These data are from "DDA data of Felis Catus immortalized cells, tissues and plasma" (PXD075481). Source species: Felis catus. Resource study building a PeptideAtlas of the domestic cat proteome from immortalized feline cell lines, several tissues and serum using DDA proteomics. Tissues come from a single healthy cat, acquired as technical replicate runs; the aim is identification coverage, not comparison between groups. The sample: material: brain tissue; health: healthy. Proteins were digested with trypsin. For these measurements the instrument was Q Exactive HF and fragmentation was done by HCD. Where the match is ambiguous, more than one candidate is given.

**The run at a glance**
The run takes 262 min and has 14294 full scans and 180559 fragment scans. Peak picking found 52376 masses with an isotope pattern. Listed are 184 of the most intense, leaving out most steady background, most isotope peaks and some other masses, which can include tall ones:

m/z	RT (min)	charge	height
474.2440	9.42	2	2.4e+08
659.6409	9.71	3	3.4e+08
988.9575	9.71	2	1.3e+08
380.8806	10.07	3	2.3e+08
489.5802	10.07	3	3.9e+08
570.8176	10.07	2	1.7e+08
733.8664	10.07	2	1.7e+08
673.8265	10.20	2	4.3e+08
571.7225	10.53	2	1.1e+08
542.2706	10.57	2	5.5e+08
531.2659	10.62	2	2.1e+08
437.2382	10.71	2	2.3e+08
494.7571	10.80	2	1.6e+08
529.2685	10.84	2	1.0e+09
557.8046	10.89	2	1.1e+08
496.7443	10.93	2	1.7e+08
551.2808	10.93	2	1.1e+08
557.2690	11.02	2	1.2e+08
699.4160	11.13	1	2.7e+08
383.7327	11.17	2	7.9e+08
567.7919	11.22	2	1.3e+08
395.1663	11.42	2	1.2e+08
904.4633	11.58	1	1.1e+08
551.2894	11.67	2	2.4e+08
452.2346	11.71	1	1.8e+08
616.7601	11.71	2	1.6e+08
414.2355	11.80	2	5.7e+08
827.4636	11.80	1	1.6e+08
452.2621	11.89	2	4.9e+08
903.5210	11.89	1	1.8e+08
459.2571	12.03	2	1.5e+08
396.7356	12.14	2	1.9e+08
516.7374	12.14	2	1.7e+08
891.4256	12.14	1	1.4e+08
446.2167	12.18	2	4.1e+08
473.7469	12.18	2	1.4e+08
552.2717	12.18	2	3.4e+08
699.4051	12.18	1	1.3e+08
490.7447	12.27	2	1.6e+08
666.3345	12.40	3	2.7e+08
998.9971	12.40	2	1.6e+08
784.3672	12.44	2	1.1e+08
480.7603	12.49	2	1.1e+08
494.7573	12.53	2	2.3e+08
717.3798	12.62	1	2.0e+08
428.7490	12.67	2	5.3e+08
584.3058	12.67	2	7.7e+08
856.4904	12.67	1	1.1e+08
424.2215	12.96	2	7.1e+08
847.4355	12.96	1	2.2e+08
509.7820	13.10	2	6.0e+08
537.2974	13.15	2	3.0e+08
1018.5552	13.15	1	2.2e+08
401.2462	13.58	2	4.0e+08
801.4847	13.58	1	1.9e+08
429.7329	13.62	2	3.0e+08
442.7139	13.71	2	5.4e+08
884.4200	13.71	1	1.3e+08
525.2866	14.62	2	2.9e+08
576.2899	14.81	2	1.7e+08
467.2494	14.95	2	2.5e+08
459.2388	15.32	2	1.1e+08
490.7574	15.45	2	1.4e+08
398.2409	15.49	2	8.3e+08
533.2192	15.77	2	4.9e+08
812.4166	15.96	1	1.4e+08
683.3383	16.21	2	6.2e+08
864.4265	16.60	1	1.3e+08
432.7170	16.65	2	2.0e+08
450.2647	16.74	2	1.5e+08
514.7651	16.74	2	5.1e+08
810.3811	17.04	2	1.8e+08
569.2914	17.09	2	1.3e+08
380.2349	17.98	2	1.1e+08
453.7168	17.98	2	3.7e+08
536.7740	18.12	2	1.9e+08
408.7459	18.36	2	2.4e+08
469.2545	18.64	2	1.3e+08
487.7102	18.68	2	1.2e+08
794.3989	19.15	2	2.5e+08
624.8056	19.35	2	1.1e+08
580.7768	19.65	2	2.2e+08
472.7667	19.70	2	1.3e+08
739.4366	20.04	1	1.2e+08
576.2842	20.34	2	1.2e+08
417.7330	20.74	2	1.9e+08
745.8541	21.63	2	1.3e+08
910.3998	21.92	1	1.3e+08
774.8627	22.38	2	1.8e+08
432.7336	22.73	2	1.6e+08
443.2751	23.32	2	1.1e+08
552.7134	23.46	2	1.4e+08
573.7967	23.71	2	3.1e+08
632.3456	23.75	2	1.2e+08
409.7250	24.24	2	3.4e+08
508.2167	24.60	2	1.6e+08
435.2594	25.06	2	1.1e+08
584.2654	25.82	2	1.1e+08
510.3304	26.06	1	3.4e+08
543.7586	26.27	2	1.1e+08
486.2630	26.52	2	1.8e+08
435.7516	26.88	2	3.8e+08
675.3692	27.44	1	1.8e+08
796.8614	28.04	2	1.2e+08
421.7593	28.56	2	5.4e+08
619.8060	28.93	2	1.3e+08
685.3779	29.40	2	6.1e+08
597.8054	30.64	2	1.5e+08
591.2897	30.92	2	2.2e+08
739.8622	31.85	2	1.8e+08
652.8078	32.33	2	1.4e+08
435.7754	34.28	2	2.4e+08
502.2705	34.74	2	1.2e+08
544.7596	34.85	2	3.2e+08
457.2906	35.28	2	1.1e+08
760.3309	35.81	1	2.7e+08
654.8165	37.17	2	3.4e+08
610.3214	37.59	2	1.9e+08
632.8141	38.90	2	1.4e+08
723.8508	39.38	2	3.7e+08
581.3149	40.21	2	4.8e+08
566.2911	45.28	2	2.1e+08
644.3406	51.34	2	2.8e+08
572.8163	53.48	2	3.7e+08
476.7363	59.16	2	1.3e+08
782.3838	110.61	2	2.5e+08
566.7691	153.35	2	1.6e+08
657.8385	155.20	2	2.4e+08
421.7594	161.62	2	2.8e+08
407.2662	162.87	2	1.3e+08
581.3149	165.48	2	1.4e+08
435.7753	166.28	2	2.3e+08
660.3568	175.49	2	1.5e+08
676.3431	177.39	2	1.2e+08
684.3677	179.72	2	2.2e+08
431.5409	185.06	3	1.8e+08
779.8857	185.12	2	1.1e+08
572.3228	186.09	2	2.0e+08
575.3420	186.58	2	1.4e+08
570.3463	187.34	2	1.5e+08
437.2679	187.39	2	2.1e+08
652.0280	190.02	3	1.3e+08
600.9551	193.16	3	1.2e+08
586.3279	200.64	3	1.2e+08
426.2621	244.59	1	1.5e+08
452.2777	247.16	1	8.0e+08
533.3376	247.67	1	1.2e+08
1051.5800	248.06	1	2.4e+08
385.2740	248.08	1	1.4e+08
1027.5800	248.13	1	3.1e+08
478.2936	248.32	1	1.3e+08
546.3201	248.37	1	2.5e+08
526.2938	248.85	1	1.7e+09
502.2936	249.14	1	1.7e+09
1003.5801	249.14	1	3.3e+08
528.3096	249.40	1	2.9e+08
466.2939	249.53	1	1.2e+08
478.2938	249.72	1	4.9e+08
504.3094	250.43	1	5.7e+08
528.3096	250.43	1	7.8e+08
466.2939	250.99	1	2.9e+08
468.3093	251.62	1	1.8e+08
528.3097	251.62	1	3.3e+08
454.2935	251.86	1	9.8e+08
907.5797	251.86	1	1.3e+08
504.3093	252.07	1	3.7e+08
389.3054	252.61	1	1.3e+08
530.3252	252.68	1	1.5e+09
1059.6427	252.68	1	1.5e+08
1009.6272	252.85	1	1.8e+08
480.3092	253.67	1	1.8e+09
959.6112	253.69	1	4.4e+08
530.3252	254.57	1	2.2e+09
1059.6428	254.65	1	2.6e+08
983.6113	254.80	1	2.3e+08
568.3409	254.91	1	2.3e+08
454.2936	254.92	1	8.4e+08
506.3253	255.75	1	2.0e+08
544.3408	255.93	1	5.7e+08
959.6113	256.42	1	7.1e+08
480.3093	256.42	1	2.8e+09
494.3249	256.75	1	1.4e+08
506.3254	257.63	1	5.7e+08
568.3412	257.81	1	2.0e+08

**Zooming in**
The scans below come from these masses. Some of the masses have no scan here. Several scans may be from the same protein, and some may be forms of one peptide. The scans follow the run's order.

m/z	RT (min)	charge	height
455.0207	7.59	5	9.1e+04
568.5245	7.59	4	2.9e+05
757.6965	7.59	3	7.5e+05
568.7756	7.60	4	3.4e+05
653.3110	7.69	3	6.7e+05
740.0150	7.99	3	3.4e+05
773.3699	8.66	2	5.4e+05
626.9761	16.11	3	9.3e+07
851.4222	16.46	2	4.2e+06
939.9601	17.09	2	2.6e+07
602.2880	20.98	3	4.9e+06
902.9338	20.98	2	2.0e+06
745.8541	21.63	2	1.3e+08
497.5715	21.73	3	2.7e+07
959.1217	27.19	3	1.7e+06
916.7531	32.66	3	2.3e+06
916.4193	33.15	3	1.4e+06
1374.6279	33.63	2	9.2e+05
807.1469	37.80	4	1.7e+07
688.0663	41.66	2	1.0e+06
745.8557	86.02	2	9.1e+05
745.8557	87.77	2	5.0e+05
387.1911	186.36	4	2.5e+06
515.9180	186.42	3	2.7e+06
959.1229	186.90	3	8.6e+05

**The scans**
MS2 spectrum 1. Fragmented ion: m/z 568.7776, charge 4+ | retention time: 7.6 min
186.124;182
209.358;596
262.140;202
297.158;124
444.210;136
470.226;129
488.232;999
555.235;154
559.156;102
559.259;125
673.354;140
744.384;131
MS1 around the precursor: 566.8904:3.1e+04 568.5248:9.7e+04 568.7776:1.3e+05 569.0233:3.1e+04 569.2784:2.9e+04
Rank 1: EGKEEKPDKDGQDAAGKPEDK selected as M+1
Reliability: 90%
Source protein: Brain abundant membrane attached signal protein 1 (BASP1, A0ABI7YMM6)
Peak annotations:
488.232	y4
262.140	y2
186.124	GK internal
673.354	y6
444.210	b4
744.384	y7
470.226	y4-18
297.158	b3-18

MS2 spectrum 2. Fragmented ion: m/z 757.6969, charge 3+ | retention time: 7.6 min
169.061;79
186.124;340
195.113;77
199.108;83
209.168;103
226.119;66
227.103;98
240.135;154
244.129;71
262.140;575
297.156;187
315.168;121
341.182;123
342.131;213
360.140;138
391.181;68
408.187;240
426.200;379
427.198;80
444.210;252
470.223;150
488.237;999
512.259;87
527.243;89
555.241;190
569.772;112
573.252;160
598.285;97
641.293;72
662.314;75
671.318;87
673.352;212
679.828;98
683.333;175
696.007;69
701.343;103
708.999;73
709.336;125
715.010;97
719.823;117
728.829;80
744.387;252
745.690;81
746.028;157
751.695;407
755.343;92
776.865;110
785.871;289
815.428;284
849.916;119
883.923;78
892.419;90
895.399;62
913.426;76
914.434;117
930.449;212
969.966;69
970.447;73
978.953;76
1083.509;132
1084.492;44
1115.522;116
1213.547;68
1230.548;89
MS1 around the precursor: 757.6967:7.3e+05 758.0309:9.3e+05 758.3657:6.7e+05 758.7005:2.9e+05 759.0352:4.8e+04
Rank 1: EGKEEKPDKDGQDAAGKPEDK
Reliability: 99%
Source protein: Brain abundant membrane attached signal protein 1 (BASP1, A0ABI7YMM6)
Peak annotations:
488.237	y4
262.140	y2
751.695	precursor-18^3
426.200	b4-18
186.124	GK internal
785.871	y15^2
815.428	y8
444.210	b4
744.387	y7
342.131	PED internal
673.352	y6
930.449	y9
555.241	b5-18
297.156	b3-18
683.333	b6-18
573.252	b5
470.223	y4-18
341.182	KPD internal
315.168	b3
849.916	y16^2
719.823	b13-18^2
914.434	y17^2
1115.522	y11
569.772	b10-18^2
776.865	y15-18^2
701.343	b6
227.103	PE internal
679.828	y13^2
598.285	b11-18^2
755.343	b14-18^2
892.419	b17^2
1230.548	y12
512.259	b9-18^2
671.318	b12^2
199.108	PE-28 internal
728.829	b13^2
169.061	b2-18
883.923	b17-17^2
978.953	y18^2
913.426	b8
662.314	b12-18^2
970.447	y18-17^2
244.129	y2-18
969.966	y18-18^2
391.181	y3
1213.547	b11
895.399	b8-18

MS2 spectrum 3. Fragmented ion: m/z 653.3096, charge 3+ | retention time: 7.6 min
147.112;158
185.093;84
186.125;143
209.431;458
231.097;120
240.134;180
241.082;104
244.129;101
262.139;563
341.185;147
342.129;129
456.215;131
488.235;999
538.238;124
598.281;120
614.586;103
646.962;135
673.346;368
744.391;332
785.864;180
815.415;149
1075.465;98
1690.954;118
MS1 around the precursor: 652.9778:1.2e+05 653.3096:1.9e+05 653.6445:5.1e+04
Rank 1: EEKPDKDGQDAAGKPEDK selected as M+1
Reliability: 90%
Source protein: Brain abundant membrane attached signal protein 1 (BASP1, A0ABI7YMM6)
Peak annotations:
488.235	y4
262.139	y2
673.346	y6
744.391	y7
785.864	y15^2
147.112	y1
815.415	y8
186.125	GK internal
646.962	precursor-18^3
342.129	PED internal
231.097	a2
241.082	b2-18
244.129	y2-18
185.093	b3-18^2

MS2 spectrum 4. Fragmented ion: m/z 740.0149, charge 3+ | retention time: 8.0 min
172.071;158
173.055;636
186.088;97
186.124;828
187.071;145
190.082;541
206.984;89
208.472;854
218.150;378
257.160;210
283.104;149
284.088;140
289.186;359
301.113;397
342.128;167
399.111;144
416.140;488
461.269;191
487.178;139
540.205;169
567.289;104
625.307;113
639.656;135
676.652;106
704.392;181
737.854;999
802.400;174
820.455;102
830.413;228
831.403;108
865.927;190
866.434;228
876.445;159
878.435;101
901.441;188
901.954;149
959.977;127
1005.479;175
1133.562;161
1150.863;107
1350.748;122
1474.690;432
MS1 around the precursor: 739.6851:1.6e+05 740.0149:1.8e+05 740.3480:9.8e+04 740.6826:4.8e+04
Rank 1: DGQDAAGKPEDKEGDKDTAAAK selected as M+1
Reliability: 99%
Source protein: Brain abundant membrane attached signal protein 1 (BASP1, A0ABI7YMM6)
Peak annotations:
737.854	y14^2
186.124	GK internal
173.055	b2
416.140	b4
1474.690	y14
301.113	b3
218.150	y2
289.186	y3
830.413	y16^2
866.434	y17^2 isotope
257.160	AGK internal
461.269	y5
865.927	y17^2
901.441	y18^2
704.392	y7
1005.479	y10
802.400	y8-17
540.205	b6-18
342.128	PED internal
1133.562	y11
876.445	y9
283.104	b3-18
187.071	DA internal
399.111	b4-17
284.088	b3-17
487.178	b5
567.289	y11^2
186.088	GQ internal

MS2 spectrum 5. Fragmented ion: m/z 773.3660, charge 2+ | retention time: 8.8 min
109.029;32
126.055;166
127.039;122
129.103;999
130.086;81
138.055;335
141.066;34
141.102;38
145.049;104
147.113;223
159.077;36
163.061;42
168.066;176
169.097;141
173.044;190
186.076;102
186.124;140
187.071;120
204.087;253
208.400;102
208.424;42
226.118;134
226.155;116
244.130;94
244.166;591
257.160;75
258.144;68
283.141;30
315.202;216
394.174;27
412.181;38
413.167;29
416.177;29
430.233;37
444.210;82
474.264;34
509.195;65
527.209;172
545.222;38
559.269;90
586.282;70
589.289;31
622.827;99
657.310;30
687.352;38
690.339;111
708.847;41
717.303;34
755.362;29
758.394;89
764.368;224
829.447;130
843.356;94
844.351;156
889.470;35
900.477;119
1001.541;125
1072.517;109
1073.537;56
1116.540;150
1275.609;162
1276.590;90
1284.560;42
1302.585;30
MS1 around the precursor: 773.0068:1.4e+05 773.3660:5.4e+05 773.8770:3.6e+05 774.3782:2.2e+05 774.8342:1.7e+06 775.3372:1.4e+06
Rank 1: EGDKDTAAAKEDAPK
Reliability: 99%
Source protein: Brain abundant membrane attached signal protein 1 (BASP1, A0ABI7YMM6)
Peak annotations:
129.103	y1-18
244.166	y2
764.368	precursor-18^2
147.113	y1
315.202	y3
527.209	b5-18
1116.540	y11
226.118	TAA-18 internal
829.447	y8
1001.541	y10
187.071	b2
900.477	y9
226.155	y2-18
622.827	y12^2
244.130	TAA internal
559.269	y5
758.394	y7
444.210	AKED internal
130.086	y1-17
1284.560	b13-18
708.847	y14^2
412.181	b4-18
545.222	b5
430.233	y4
159.077	a2
717.303	b7
1302.585	b13
416.177	GDKD internal
413.167	b4-17

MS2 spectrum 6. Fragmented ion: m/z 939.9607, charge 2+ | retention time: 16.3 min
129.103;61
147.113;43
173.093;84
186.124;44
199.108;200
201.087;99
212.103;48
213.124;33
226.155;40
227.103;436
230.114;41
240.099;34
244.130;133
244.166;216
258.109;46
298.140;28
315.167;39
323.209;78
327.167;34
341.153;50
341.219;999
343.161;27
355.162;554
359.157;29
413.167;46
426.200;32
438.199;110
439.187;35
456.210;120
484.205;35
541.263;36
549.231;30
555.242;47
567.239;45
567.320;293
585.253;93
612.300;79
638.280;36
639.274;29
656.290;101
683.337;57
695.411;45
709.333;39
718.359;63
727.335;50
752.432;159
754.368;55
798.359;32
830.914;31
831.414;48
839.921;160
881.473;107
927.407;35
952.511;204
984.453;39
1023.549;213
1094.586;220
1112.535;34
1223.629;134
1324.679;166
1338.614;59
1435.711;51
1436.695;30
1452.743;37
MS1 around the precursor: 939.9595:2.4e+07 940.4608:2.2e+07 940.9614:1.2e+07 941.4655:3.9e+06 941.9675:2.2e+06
Rank 1: AEPEQTEAAAEGKPEPPK
Reliability: 99%
Source protein: Brain abundant membrane attached signal protein 1 (BASP1, A0ABI7YMM6)
Peak annotations:
341.219	y3
355.162	PEQ internal
227.103	EP internal
567.320	y5
1094.586	y11
244.166	y2
1023.549	y10
952.511	y9
199.108	EP-28 internal
1324.679	y13
839.921	y16^2
752.432	y7
1223.629	y12
456.210	PEQT internal
881.473	y8
656.290	b6
201.087	b2
585.253	PEQTE internal
173.093	a2
323.209	y3-18
718.359	y14-17^2
129.103	y1-18
1435.711	y14-17
831.414	y16-17^2
212.103	QT-18 internal
555.242	b5
258.109	EQ internal
695.411	y6
186.124	GK internal
147.113	y1
230.114	QT internal
226.155	y2-18
315.167	EGK internal
1452.743	y14
638.280	b6-18
484.205	EPEQ internal
927.407	b9
240.099	EQ-18 internal
830.914	y16-18^2
359.157	EQT internal
298.140	b3
343.161	EAAA internal

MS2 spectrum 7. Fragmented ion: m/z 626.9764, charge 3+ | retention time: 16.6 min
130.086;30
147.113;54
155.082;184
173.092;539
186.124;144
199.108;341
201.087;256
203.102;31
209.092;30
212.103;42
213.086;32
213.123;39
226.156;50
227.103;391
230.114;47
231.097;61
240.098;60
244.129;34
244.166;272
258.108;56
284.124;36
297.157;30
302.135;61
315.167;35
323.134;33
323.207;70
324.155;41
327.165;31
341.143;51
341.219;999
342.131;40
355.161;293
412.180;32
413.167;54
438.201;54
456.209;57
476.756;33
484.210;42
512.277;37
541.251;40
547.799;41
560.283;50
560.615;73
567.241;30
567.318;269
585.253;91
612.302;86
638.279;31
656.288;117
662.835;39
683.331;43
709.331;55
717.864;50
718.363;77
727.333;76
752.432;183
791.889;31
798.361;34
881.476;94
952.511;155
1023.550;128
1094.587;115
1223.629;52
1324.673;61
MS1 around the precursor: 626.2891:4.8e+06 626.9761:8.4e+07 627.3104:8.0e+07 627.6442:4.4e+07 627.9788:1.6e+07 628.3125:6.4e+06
Same neutral mass as scan 6, at another charge and at about the same time. Shared peaks include that scan's y5, y7, y8, y9, y10, y11, y12 and y13.
Rank 1: AEPEQTEAAAEGKPEPPK
Reliability: 99%
Source protein: Brain abundant membrane attached signal protein 1 (BASP1, A0ABI7YMM6)
Peak annotations:
341.219	y3
173.092	a2
227.103	EP internal
199.108	EP-28 internal
355.161	PEQ internal
244.166	y2
567.318	y5
201.087	b2
752.432	y7
952.511	y9
186.124	GK internal
1023.550	y10
656.288	b6
1094.587	y11
881.476	y8
585.253	PEQTE internal
718.363	y14-17^2
560.615	y16^3 isotope
323.207	y3-18
1324.673	y13
302.135	TEA internal
231.097	TE internal
240.098	EQ-18 internal
456.209	PEQT internal
258.108	EQ internal
147.113	y1
1223.629	y12
560.283	y16^3
717.864	y14-18^2
226.156	y2-18
230.114	QT internal
212.103	QT-18 internal
547.799	y11^2
324.155	PEP internal
512.277	y10^2
284.124	TEA-18 internal
315.167	EGK internal
476.756	y9^2
213.086	TE-18 internal
638.279	b6-18
203.102	TE-28 internal
209.092	EP-18 internal
297.157	EGK-18 internal
130.086	y1-17

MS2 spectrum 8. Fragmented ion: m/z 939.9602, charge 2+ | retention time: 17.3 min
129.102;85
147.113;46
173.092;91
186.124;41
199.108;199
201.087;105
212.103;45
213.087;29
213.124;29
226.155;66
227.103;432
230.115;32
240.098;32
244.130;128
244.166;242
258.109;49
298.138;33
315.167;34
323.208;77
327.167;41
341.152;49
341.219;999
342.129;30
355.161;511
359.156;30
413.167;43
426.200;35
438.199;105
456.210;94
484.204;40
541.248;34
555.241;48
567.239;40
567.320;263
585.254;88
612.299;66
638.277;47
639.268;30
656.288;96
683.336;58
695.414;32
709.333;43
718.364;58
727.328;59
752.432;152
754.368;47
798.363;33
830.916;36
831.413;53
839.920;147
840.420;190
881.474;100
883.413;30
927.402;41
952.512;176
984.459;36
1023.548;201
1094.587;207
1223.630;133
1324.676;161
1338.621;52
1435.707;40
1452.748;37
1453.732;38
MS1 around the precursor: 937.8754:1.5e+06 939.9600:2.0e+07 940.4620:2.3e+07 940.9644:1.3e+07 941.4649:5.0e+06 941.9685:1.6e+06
Same precursor as scan 6. The peaks in common include that scan's y8, y9, y10, y11, y12, y13, y14 and y16^2.
Rank 1: AEPEQTEAAAEGKPEPPK
Reliability: 99%
Source protein: Brain abundant membrane attached signal protein 1 (BASP1, A0ABI7YMM6)
Peak annotations:
341.219	y3
355.161	PEQ internal
227.103	EP internal
567.320	y5
244.166	y2
1094.587	y11
1023.548	y10
199.108	EP-28 internal
840.420	y16^2 isotope
952.512	y9
1324.676	y13
752.432	y7
839.920	y16^2
1223.630	y12
201.087	b2
881.474	y8
656.288	b6
456.210	PEQT internal
173.092	a2
585.254	PEQTE internal
129.102	y1-18
323.208	y3-18
226.155	y2-18
718.364	y14-17^2
831.413	y16-17^2
258.109	EQ internal
555.241	b5
638.277	b6-18
147.113	y1
212.103	QT-18 internal
186.124	GK internal
927.402	b9
484.204	EPEQ internal
1435.707	y14-17
1452.748	y14
830.916	y16-18^2
315.167	EGK internal
298.138	b3
230.115	QT internal
240.098	EQ-18 internal
695.414	y6
639.268	b6-17
359.156	EQT internal

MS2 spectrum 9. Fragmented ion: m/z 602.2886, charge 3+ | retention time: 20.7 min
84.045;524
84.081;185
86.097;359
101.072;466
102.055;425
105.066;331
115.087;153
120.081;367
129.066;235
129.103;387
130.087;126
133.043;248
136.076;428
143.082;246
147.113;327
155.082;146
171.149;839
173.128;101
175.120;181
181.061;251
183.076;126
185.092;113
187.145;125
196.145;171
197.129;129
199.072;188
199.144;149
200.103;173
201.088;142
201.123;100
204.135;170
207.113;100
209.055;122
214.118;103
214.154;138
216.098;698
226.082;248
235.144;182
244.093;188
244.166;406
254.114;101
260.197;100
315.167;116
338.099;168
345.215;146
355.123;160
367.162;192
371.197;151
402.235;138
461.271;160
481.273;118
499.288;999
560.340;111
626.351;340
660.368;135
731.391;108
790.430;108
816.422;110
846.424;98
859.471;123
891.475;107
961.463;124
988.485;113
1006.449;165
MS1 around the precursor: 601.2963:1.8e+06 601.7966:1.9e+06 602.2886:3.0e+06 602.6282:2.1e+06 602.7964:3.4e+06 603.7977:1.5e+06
Rank 1: ENEAQAAAETTEVKEGK
Reliability: 90%
Source protein: Brain abundant membrane attached signal protein 1 (BASP1, A0ABI7YMM6)
Peak annotations:
216.098	a2
84.045	immonium E-18
101.072	immonium Q
102.055	a1
129.103	y1-18
147.113	y1
226.082	b2-18
244.093	b2
84.081	immonium K-17
204.135	y2
461.271	y4
355.123	b3-18
130.087	y1-17
315.167	y3-18
560.340	y5
790.430	y7
891.475	y8
214.118	AAA internal
Further peaks fit a co-eluting peptide: VVC(+57.02)DGTDLTPK (2+), giving b2 199.144, y2 244.166, y3 345.215, y7 731.391, y8 846.424, y9 1006.449

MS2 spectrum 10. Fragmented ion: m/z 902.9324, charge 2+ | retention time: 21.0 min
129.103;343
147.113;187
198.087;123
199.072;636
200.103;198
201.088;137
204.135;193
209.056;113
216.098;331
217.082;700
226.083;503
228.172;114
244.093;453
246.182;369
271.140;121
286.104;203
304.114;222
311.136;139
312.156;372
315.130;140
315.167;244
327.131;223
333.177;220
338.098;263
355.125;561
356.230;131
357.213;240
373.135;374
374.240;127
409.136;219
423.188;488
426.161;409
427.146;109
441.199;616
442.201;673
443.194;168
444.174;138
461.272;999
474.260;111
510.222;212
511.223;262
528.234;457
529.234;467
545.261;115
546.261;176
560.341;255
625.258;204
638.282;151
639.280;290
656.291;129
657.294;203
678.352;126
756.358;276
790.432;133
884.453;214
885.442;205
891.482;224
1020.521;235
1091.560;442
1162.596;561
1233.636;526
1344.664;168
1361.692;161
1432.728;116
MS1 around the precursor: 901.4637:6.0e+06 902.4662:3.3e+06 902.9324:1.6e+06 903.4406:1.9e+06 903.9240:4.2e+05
The same neutral mass as scan 9, in a different charge state and at about the same time. Recurring here: scan 9's b2, y1, y2, y4, y5, y7 and y8.
Rank 1: ENEAQAAAETTEVKEGK
Reliability: 99%
Source protein: Brain abundant membrane attached signal protein 1 (BASP1, A0ABI7YMM6)
Peak annotations:
461.272	y4
355.125	b3-18
1162.596	y11
1233.636	y12
226.083	b2-18
244.093	b2
1091.560	y10
426.161	b4-18
373.135	b3
129.103	y1-18
216.098	a2
560.341	y5
315.167	y3-18
357.213	EVK internal
1020.521	y9
891.482	y8
333.177	y3
625.258	b6-18
200.103	AQ internal
204.135	y2
147.113	y1
1344.664	y13-17
1361.692	y13
315.130	NEA internal
444.174	b4
201.088	EA internal
790.432	y7
271.140	AQA internal
1432.728	y14
228.172	VK internal
427.146	b4-17

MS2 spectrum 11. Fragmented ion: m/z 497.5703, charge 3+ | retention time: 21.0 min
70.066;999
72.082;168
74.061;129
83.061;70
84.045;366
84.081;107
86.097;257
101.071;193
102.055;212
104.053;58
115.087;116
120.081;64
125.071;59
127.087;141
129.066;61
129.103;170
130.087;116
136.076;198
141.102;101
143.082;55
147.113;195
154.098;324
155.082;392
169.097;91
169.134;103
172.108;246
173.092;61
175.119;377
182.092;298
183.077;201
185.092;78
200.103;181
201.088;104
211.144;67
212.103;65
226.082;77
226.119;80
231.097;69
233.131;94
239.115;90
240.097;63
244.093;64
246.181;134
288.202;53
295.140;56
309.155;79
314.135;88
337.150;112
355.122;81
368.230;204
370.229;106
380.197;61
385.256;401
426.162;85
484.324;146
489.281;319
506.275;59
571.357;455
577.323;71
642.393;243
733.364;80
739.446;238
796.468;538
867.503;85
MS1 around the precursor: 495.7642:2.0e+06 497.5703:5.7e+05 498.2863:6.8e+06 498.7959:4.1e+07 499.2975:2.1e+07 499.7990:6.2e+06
Relative to scan 9, this peptide measures about 314.15 Da lighter. Shared peaks include scan 9's b2 and y1. Moved by the same mass: that scan's y5 to 246.181 (y2 here), y8 to 577.323 (y5 here).
Rank 1: ENEAQAAAETTEVK
Reliability: 90%
Source protein: Brain abundant membrane attached signal protein 1 (BASP1, A0ABI7YMM6)
Peak annotations:
84.045	immonium E-18
102.055	a1
147.113	y1
101.071	immonium Q
129.103	y1-18
72.082	immonium V
246.181	y2
74.061	y1^2
130.087	y1-17
84.081	immonium K-17
426.162	b4-18
355.122	b3-18
226.082	b2-18
577.323	y5
244.093	b2
380.197	y7-18^2
Further peaks fit a co-eluting peptide: QAGPASVPLR (2+), giving y1 175.119, b2 200.103, y2 288.202, y3 385.256, y4 484.324, y5 571.357, y6 642.393, y7 739.446, y8 796.468, y9 867.503

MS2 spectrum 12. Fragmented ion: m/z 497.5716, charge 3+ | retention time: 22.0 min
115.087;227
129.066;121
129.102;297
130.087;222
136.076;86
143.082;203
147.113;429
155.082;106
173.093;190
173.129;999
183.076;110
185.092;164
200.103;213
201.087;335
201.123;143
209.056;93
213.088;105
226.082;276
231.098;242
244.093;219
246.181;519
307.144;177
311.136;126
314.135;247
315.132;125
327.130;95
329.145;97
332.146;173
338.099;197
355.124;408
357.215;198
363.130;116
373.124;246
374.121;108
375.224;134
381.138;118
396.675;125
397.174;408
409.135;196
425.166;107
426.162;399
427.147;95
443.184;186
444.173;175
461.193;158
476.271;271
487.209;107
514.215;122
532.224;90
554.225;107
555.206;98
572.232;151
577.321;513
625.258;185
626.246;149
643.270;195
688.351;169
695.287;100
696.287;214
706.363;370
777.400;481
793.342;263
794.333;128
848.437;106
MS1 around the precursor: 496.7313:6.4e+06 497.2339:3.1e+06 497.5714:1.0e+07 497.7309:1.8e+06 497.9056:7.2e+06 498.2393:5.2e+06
The same precursor as scan 11. Recurring here: scan 11's b2, y1, y2 and y5.
Rank 1: ENEAQAAAETTEVK
Reliability: 99%
Source protein: Brain abundant membrane attached signal protein 1 (BASP1, A0ABI7YMM6)
Peak annotations:
246.181	y2
577.321	y5
777.400	y7
147.113	y1
355.124	b3-18
426.162	b4-18
706.363	y6
201.087	EA internal
129.102	y1-18
226.082	b2-18
476.271	y4
314.135	ETT-18 internal
231.098	ET internal
115.087	AA-28 internal
130.087	y1-17
244.093	b2
200.103	AQ internal
143.082	AA internal
357.215	y3-18
643.270	b6
173.093	EA-28 internal
625.258	b6-18
444.173	b4
332.146	ETT internal
688.351	y6-18
572.232	b5
626.246	b6-17
375.224	y3
311.136	EAQ-18 internal
315.132	NEA internal
183.076	EA-18 internal
554.225	b5-18
848.437	y8
213.088	ET-18 internal
555.206	b5-17
329.145	EAQ internal
427.147	b4-17

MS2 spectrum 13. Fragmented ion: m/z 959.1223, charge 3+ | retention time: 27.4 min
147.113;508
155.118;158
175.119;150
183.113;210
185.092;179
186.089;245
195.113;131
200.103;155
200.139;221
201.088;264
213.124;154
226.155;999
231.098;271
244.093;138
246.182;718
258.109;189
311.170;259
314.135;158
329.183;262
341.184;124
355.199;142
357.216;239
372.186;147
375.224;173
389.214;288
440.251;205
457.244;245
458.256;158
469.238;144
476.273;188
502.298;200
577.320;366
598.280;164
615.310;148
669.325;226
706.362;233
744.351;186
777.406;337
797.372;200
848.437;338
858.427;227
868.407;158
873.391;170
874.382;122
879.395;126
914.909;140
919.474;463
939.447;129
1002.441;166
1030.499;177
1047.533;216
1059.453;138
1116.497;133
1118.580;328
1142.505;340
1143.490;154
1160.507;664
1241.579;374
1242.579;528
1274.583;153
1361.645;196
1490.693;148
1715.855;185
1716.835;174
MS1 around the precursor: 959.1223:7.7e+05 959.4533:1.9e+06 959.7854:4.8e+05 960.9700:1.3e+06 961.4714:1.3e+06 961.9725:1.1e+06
Compared with scan 12, the neutral mass is about 1384.65 Da heavier. Recurring here: scan 12's y1, y2, y3, y4, y5, y6, y7 and y8.
Rank 1: KAEGAGTEEEGTPKENEAQAAAETTEVK
Reliability: 98%
Source protein: Brain abundant membrane attached signal protein 1 (BASP1, A0ABI7YMM6)
Peak annotations:
226.155	PK internal
246.182	y2
1160.507	b12
147.113	y1
919.474	y9
577.320	y5
1142.505	b12-18
848.437	y8
777.406	y7
1118.580	y11
231.098	TE internal
201.088	AE internal
329.183	b3
311.170	b3-18
457.244	b5
186.089	GAG internal
357.216	y3-18
706.362	y6
858.427	y16^2
669.325	PKENEA internal
200.139	b2
1047.533	y10
183.113	b2-17
1361.645	y13
258.109	AEG internal
476.273	y4
744.351	b8
1715.855	y16
185.092	b4-17^2
1030.499	y10-17
375.224	y3
873.391	b9
1002.441	b10
598.280	b7-17
458.256	y4-18
200.103	AQ internal
1143.490	b12-17
1490.693	y14
615.310	b7
372.186	KEN internal
469.238	PKEN internal
355.199	PKE internal
914.909	b18^2
1059.453	b11
244.093	EN internal
879.395	b17^2

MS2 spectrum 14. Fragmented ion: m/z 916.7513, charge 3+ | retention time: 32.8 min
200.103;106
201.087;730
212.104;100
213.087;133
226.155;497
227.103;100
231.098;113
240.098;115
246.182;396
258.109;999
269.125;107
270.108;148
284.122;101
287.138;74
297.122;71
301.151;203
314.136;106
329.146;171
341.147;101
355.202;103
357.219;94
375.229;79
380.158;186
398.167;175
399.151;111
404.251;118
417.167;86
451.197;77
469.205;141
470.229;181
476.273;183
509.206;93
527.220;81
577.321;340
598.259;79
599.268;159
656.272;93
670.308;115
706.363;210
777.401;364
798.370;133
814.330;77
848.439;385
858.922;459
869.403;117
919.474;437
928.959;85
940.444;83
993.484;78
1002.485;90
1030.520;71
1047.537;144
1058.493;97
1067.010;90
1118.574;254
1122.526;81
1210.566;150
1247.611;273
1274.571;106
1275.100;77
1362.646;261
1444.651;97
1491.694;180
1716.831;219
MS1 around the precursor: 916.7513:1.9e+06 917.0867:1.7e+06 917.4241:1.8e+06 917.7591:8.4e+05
Compared with scan 13, the neutral mass is about 127.11 Da lighter. Recurring here: that scan's y4, y5, y6, y7, y8, y9, y10 and y11.
Rank 1: AEGAGTEEEGTPKEN(+0.98)EAQAAAETTEVK
Reliability: 99%
Source protein: Brain abundant membrane attached signal protein 1 (BASP1, A0ABI7YMM6)
Peak annotations:
258.109	b3
201.087	b2
226.155	PK internal
858.922	y16^2
919.474	y9
246.182	y2
848.439	y8
777.401	y7
577.321	y5
1247.611	y12
1362.646	y13
1118.574	y11
1716.831	y16
706.363	y6
301.151	a4
476.273	y4
470.229	PKEN(+0.98) internal
1491.694	y14
329.146	b4
599.268	PKEN(+0.98)E internal
1210.566	y23^2
1047.537	y10
469.205	b6-18
213.087	TE-18 internal
240.098	b3-18
670.308	PKEN(+0.98)EA internal
231.098	TE internal
1274.571	y25^2
200.103	AQ internal
1058.493	y20-17^2
357.219	y3-18
1002.485	y19^2
1067.010	y20^2
928.959	y18-18^2
1122.526	y21-18^2
375.229	y3
993.484	y19-18^2
287.138	GAGT internal
1030.520	y10-17

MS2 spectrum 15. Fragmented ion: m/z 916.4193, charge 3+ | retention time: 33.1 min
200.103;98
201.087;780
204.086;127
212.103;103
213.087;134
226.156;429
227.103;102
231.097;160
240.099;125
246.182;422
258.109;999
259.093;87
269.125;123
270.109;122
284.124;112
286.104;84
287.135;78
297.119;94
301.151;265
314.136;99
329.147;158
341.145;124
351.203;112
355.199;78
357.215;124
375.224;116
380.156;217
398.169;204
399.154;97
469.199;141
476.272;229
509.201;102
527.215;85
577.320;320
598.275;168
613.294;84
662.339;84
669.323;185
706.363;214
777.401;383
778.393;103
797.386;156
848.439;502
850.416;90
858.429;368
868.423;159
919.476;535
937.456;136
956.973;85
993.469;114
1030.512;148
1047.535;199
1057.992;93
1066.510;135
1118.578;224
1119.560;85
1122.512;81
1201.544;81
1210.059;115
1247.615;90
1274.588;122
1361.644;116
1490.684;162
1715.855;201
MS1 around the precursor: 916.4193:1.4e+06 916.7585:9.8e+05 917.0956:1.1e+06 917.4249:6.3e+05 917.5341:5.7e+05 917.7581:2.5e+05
Relative to scan 14, the neutral mass is about 1.00 Da lighter. Shared peaks include scan 14's y5, y6, y7, y8, y9, y10, y11 and y12. Shifted by that mass, divided by the ion's charge: scan 14's y13 to 1361.644, y16 to 1715.855, y16^2 to 858.429, y20^2 to 1066.510, y23^2 to 1210.059.
Rank 1: AEGAGTEEEGTPKENEAQAAAETTEVK
Reliability: 99%
Source protein: Brain abundant membrane attached signal protein 1 (BASP1, A0ABI7YMM6)
Peak annotations:
258.109	b3
201.087	b2
919.476	y9
848.439	y8
226.156	PK internal
246.182	y2
777.401	y7
858.429	y16^2
577.320	y5
301.151	a4
476.272	y4
1118.578	y11
706.363	y6
1715.855	y16
1047.535	y10
669.323	PKENEA internal
231.097	TE internal
329.147	b4
1030.512	y10-17
937.456	y18^2
1066.510	y20^2
213.087	TE-18 internal
240.099	b3-18
357.215	y3-18
375.224	y3
1361.644	y13
1210.059	y23^2
993.469	y19-17^2
200.103	AQ internal
1057.992	y20-17^2
1247.615	y12
259.093	EE internal
1122.512	y21-17^2
1201.544	y23-17^2
355.199	PKE internal
287.135	GAGT internal

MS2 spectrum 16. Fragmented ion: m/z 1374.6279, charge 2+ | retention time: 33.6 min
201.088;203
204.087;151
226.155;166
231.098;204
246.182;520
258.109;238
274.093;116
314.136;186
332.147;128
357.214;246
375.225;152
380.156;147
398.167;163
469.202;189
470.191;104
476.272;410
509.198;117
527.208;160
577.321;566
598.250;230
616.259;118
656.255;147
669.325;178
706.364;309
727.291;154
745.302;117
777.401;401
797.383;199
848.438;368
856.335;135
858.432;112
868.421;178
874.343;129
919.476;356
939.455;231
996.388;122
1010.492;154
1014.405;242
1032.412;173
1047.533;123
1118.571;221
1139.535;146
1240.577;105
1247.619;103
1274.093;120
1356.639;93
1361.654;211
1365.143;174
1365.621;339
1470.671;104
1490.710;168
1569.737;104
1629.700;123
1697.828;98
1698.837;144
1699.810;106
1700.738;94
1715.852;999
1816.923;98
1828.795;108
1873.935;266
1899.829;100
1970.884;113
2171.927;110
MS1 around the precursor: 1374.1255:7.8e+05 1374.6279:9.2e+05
Rank 1: AEGAGTEEEGTPKENEAQAAAETTEVK selected as M+1
Reliability: 99%
Source protein: Brain abundant membrane attached signal protein 1 (BASP1, A0ABI7YMM6)
Peak annotations:
1715.852	y16
577.321	y5
246.182	y2
476.272	y4
777.401	y7
848.438	y8
919.476	y9
1365.621	precursor-17^2
706.364	y6
1873.935	y18
357.214	y3-18
1014.405	b11-18
258.109	b3
598.250	b7-18
1118.571	y11
1361.654	y13
231.098	TE internal
201.088	b2
469.202	b6-18
314.136	ETT-18 internal
669.325	PKENEA internal
1032.412	b11
1490.710	y14
226.155	PK internal
727.291	b8-18
375.225	y3
1698.837	y16-17
856.335	b9-18
874.343	b9
332.147	ETT internal
1047.533	y10
1629.700	b16
1274.093	y25^2
616.259	b7
745.302	b8
858.432	y16^2
1828.795	b18
1247.619	y12
1899.829	b19
1697.828	y16-18
1700.738	b17

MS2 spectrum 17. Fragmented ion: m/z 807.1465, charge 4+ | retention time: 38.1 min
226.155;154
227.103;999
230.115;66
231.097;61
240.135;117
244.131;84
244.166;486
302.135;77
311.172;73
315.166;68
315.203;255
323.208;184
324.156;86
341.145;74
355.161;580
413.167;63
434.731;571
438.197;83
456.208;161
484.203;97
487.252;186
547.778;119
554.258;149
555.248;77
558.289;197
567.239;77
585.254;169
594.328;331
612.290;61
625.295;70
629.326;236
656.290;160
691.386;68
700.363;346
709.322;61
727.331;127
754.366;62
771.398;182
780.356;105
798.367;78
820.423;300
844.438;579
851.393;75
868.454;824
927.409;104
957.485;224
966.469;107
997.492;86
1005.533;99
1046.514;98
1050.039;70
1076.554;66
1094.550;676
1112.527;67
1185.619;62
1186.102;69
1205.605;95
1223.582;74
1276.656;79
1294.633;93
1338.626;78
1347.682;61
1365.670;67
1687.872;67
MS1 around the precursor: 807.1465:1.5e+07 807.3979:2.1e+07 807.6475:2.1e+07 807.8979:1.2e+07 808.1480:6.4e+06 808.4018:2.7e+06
Relative to scan 7, this peptide measures about 1346.65 Da heavier. Recurring here: scan 7's b6 and y2. Moved by the same mass: that scan's y3 to 1687.872 (y18 here).
Rank 1: AEPEQTEAAAEGKPEPPKAAEPEPAAAAGDAPK
Reliability: 98%
Source protein: Brain abundant membrane attached signal protein 1 (BASP1, A0ABI7YMM6)
Peak annotations:
227.103	EP internal
868.454	y10
1094.550	y12
355.161	PEQ internal
844.438	y18^2
434.731	y10^2
244.166	y2
700.363	y8
594.328	PPKAAE internal
315.203	y3
629.326	y7
957.485	y20^2
558.289	y6
487.252	y5
323.208	PPK internal
771.398	y9
585.254	PEQTE internal
456.208	PEQT internal
656.290	b6
226.155	y2-18
547.778	y12^2
240.135	PAA internal
966.469	b19^2
927.409	b9
484.203	EPEQ internal
1294.633	y14
324.156	PEP internal
997.492	y11
244.131	y5^2
302.135	TEA internal
555.248	b5
1223.582	y13
341.145	GDAP internal
311.172	PAAA internal
1050.039	y22^2
315.166	y7^2
1365.670	y15
1687.872	y18
230.115	QT internal
754.366	y9-17
231.097	TE internal

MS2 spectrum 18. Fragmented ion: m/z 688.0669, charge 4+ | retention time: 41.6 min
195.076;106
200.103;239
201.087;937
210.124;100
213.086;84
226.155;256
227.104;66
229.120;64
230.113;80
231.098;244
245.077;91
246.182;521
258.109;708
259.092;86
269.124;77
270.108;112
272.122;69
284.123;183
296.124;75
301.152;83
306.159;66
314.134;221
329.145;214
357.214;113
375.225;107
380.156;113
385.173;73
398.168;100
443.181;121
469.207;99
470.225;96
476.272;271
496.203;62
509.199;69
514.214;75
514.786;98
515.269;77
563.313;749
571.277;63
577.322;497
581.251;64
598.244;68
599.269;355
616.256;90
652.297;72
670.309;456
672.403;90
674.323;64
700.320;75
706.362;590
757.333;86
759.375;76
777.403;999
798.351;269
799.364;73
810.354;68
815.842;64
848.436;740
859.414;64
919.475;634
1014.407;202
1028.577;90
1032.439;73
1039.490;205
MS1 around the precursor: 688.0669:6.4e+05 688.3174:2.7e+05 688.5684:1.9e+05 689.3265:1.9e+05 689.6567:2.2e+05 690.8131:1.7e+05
Rank 1: AEGAGTEEEGTPKEN(+0.98)EAQAAAETTEVK selected as M+1
Reliability: 70%
Alternative assignments: AEGAGTEEEGTPKENEAQAAAETTEVK selected as M+2, 15%; something unlisted, 15%
Source protein: Brain abundant membrane attached signal protein 1 (BASP1, A0ABI7YMM6)
Peak annotations (top candidate):
777.403	y7
201.087	b2
848.436	y8
258.109	b3
919.475	y9
706.362	y6
246.182	y2
577.322	y5
670.309	PKEN(+0.98)EA internal
599.269	PKEN(+0.98)E internal
476.272	y4
226.155	PK internal
231.098	TE internal
200.103	AQ internal
329.145	b4
1014.407	b11-18
357.214	y3-18
375.225	y3
469.207	b6-18
470.225	PKEN(+0.98) internal
245.077	EN(+0.98) internal
616.256	b7
259.092	EE internal
213.086	TE-18 internal
301.152	a4
230.113	a3
515.269	y10-18^2
385.173	EGTP internal
598.244	b7-18
229.120	EV internal
815.842	b16^2

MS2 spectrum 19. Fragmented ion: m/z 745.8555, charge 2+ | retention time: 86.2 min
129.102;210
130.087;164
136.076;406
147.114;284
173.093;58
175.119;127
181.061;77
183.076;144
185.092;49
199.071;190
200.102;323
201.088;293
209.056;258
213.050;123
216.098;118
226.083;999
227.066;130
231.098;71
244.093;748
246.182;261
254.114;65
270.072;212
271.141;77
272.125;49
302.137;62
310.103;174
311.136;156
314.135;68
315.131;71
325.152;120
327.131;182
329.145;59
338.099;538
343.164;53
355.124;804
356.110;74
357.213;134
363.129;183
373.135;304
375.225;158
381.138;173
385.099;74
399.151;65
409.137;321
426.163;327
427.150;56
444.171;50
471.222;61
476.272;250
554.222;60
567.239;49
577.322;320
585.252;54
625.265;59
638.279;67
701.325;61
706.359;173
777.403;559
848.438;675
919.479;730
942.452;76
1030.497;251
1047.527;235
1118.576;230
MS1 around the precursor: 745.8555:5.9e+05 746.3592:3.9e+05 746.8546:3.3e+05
The same neutral mass as scan 12, in a different charge state, but 64 min later. Recurring here: that scan's y1, y2, y3, y4, y5, y6, y7 and y8.
Rank 1: ENEAQAAAETTEVK
Reliability: 99%
Source protein: Brain abundant membrane attached signal protein 1 (BASP1, A0ABI7YMM6)
Peak annotations:
226.083	b2-18
355.124	b3-18
244.093	b2
919.479	y9
848.438	y8
777.403	y7
426.163	b4-18
200.102	AQ internal
577.322	y5
373.135	b3
201.088	EA internal
147.114	y1
246.182	y2
1030.497	y10-17
476.272	y4
1047.527	y10
1118.576	y11
129.102	y1-18
706.359	y6
130.087	y1-17
375.225	y3
311.136	EAQ-18 internal
183.076	EA-18 internal
357.213	y3-18
227.066	b2-17
216.098	a2
271.141	AQA internal
356.110	b3-17
315.131	NEA internal
231.098	ET internal
254.114	AAE-18 internal
302.137	AET internal
554.222	b5-18
329.145	EAQ internal
625.265	b6-18
173.093	EA-28 internal
427.150	b4-17
343.164	AAAE internal
444.171	b4
272.125	AAE internal

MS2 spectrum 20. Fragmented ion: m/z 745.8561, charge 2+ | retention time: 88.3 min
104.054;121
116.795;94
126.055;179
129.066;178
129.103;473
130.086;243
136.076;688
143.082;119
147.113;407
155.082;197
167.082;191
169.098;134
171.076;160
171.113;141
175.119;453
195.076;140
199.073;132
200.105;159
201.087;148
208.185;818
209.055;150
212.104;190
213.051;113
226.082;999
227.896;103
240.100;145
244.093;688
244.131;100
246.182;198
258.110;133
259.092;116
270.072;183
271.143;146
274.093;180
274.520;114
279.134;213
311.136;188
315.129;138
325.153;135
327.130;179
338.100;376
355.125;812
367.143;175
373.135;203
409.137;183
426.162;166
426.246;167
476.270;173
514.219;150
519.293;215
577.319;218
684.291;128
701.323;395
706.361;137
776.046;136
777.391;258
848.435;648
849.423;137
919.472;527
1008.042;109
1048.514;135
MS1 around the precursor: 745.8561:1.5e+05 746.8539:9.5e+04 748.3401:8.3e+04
Same precursor as scan 19, but 2 min later. The peaks in common include scan 19's y1, y2, y4, y5, y6, y7, y8 and y9.
Rank 1: ENEAQAAAETTEVK
Reliability: 99%
Source protein: Brain abundant membrane attached signal protein 1 (BASP1, A0ABI7YMM6)
Peak annotations:
226.082	b2-18
355.125	b3-18
244.093	b2
848.435	y8
919.472	y9
129.103	y1-18
147.113	y1
777.391	y7
130.086	y1-17
577.319	y5
373.135	b3
246.182	y2
476.270	y4
426.162	b4-18
315.129	NEA internal
706.361	y6

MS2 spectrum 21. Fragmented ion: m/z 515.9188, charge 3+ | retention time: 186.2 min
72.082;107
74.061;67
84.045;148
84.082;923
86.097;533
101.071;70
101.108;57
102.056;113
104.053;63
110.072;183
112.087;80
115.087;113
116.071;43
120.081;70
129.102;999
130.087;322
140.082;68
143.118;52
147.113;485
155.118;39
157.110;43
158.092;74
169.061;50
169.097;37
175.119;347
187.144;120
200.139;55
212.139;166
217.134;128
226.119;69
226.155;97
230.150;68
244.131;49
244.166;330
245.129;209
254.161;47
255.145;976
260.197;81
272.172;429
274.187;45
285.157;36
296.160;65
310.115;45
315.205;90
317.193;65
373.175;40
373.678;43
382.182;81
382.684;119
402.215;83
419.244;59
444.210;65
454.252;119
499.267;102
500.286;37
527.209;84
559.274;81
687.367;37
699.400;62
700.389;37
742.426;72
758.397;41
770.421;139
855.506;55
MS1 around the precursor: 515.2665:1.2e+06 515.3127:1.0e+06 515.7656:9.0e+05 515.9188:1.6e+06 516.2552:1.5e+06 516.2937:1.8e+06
The same neutral mass as scan 5, in a different charge state, but 177 min later. Recurring here: that scan's y1, y2, y3, y5 and y7.
Rank 1: EGDKDTAAAKEDAPK
Reliability: 90%
Source protein: Brain abundant membrane attached signal protein 1 (BASP1, A0ABI7YMM6)
Peak annotations:
129.102	y1-18
84.082	immonium K-17
147.113	y1
244.166	y2
130.087	y1-17
84.045	immonium E-18
102.056	a1
226.155	y2-18
315.205	y3
527.209	b5-18
559.274	y5
74.061	y1^2
101.108	immonium K
169.061	b2-18
758.397	y7
687.367	y6

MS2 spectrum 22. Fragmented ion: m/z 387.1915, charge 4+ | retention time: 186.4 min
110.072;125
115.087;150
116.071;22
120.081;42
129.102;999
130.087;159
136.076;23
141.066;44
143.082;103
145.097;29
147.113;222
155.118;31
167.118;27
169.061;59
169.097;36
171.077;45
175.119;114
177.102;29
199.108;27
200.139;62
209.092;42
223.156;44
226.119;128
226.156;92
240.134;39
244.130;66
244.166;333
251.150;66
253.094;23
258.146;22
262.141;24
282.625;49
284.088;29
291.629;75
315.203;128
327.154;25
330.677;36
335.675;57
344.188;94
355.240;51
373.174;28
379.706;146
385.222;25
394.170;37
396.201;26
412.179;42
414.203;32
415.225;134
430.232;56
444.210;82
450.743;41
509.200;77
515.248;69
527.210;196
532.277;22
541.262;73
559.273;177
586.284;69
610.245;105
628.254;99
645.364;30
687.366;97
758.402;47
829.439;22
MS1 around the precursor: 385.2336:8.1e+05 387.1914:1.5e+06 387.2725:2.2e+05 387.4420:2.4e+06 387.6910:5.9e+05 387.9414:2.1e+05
The same neutral mass as scan 21, at another charge and at about the same time. The peaks in common include scan 21's y1, y2, y3, y5, y6 and y7.
Rank 1: EGDKDTAAAKEDAPK
Reliability: 99%
Source protein: Brain abundant membrane attached signal protein 1 (BASP1, A0ABI7YMM6)
Peak annotations:
129.102	y1-18
244.166	y2
147.113	y1
527.210	b5-18
559.273	y5
130.087	y1-17
115.087	AA-28 internal
379.706	y7^2
415.225	y8^2
315.203	y3
143.082	AA internal
628.254	b6-18
687.366	y6
344.188	y6^2
226.156	y2-18
444.210	AKED internal
541.262	y5-18
244.130	DK internal
200.139	AK internal
169.061	b2-18
335.675	y6-17^2
430.232	y4
758.402	y7
412.179	b4-18
450.743	y9^2
240.134	KE-18 internal
169.097	AP internal
284.088	b3-18
373.174	KED internal
258.146	KE internal
829.439	y8

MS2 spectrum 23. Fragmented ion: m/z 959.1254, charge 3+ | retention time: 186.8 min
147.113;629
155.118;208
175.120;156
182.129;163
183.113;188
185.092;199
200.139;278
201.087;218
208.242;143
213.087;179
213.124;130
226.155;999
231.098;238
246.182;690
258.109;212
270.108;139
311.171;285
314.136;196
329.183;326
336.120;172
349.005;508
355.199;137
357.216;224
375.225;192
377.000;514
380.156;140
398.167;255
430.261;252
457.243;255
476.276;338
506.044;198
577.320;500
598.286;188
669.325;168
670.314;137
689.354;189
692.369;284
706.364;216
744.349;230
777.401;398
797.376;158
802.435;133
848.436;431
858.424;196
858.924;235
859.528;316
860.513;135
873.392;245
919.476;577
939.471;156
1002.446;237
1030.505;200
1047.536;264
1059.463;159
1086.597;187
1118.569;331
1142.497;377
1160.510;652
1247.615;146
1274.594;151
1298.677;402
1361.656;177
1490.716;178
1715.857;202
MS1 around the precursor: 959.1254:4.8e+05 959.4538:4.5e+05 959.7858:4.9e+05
The same precursor as scan 13, but 159 min later. The peaks in common include that scan's y8, y9, y10, y11, y13, y14, y16 and y16^2.
Rank 1: KAEGAGTEEEGTPKENEAQAAAETTEVK
Reliability: 99%
Source protein: Brain abundant membrane attached signal protein 1 (BASP1, A0ABI7YMM6)
Peak annotations:
226.155	PK internal
246.182	y2
1160.510	b12
147.113	y1
919.476	y9
577.320	y5
848.436	y8
777.401	y7
1142.497	b12-18
476.276	y4
1118.569	y11
329.183	b3
311.171	b3-18
200.139	b2
1047.536	y10
457.243	b5
873.392	b9
231.098	TE internal
1002.446	b10
858.924	y16^2 isotope
744.349	b8
357.216	y3-18
201.087	AE internal
706.364	y6
258.109	AEG internal
1715.857	y16
1030.505	y10-17
185.092	b4-17^2
858.424	y16^2
375.225	y3
183.113	b2-17
598.286	b7-17
213.087	TE-18 internal
1490.716	y14
1361.656	y13
669.325	PKENEA internal
182.129	b2-18
1059.463	b11
1247.615	y12
355.199	PKE internal

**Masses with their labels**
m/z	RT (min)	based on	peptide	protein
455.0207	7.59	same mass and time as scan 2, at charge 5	EGKEEKPDKDGQDAAGKPEDK	BASP1
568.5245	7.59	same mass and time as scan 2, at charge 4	EGKEEKPDKDGQDAAGKPEDK	BASP1
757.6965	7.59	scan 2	EGKEEKPDKDGQDAAGKPEDK	BASP1
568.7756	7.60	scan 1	EGKEEKPDKDGQDAAGKPEDK selected as M+1	BASP1
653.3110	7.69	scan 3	EEKPDKDGQDAAGKPEDK selected as M+1	BASP1
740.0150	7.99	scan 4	DGQDAAGKPEDKEGDKDTAAAK selected as M+1	BASP1
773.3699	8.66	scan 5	EGDKDTAAAKEDAPK	BASP1
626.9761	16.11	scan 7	AEPEQTEAAAEGKPEPPK	BASP1
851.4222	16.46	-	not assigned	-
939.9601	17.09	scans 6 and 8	AEPEQTEAAAEGKPEPPK	BASP1
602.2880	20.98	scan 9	ENEAQAAAETTEVKEGK	BASP1
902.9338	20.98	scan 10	ENEAQAAAETTEVKEGK	BASP1
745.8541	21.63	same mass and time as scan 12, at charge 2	ENEAQAAAETTEVK	BASP1
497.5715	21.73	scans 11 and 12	ENEAQAAAETTEVK	BASP1
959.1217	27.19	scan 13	KAEGAGTEEEGTPKENEAQAAAETTEVK	BASP1
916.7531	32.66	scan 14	AEGAGTEEEGTPKEN(+0.98)EAQAAAETTEVK	BASP1
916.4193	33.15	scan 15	AEGAGTEEEGTPKENEAQAAAETTEVK	BASP1
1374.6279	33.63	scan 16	AEGAGTEEEGTPKENEAQAAAETTEVK selected as M+1	BASP1
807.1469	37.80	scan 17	AEPEQTEAAAEGKPEPPKAAEPEPAAAAGDAPK	BASP1
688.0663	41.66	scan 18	AEGAGTEEEGTPKEN(+0.98)EAQAAAETTEVK selected as M+1 (uncertain)	BASP1
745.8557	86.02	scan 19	ENEAQAAAETTEVK	BASP1
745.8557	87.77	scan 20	ENEAQAAAETTEVK	BASP1
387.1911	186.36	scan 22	EGDKDTAAAKEDAPK	BASP1
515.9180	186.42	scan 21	EGDKDTAAAKEDAPK	BASP1
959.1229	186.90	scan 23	KAEGAGTEEEGTPKENEAQAAAETTEVK	BASP1

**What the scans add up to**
- Scans 1, 2, 3, 4, 5, 6, 7, 8, 9, 10, 11, 12, 13, 14, 15, 16, 17, 18, 19, 20, 21, 22 and 23: 10 peptides of Brain abundant membrane attached signal protein 1 (BASP1, A0ABI7YMM6). These scans cover residues 45-141 of its 241 residues.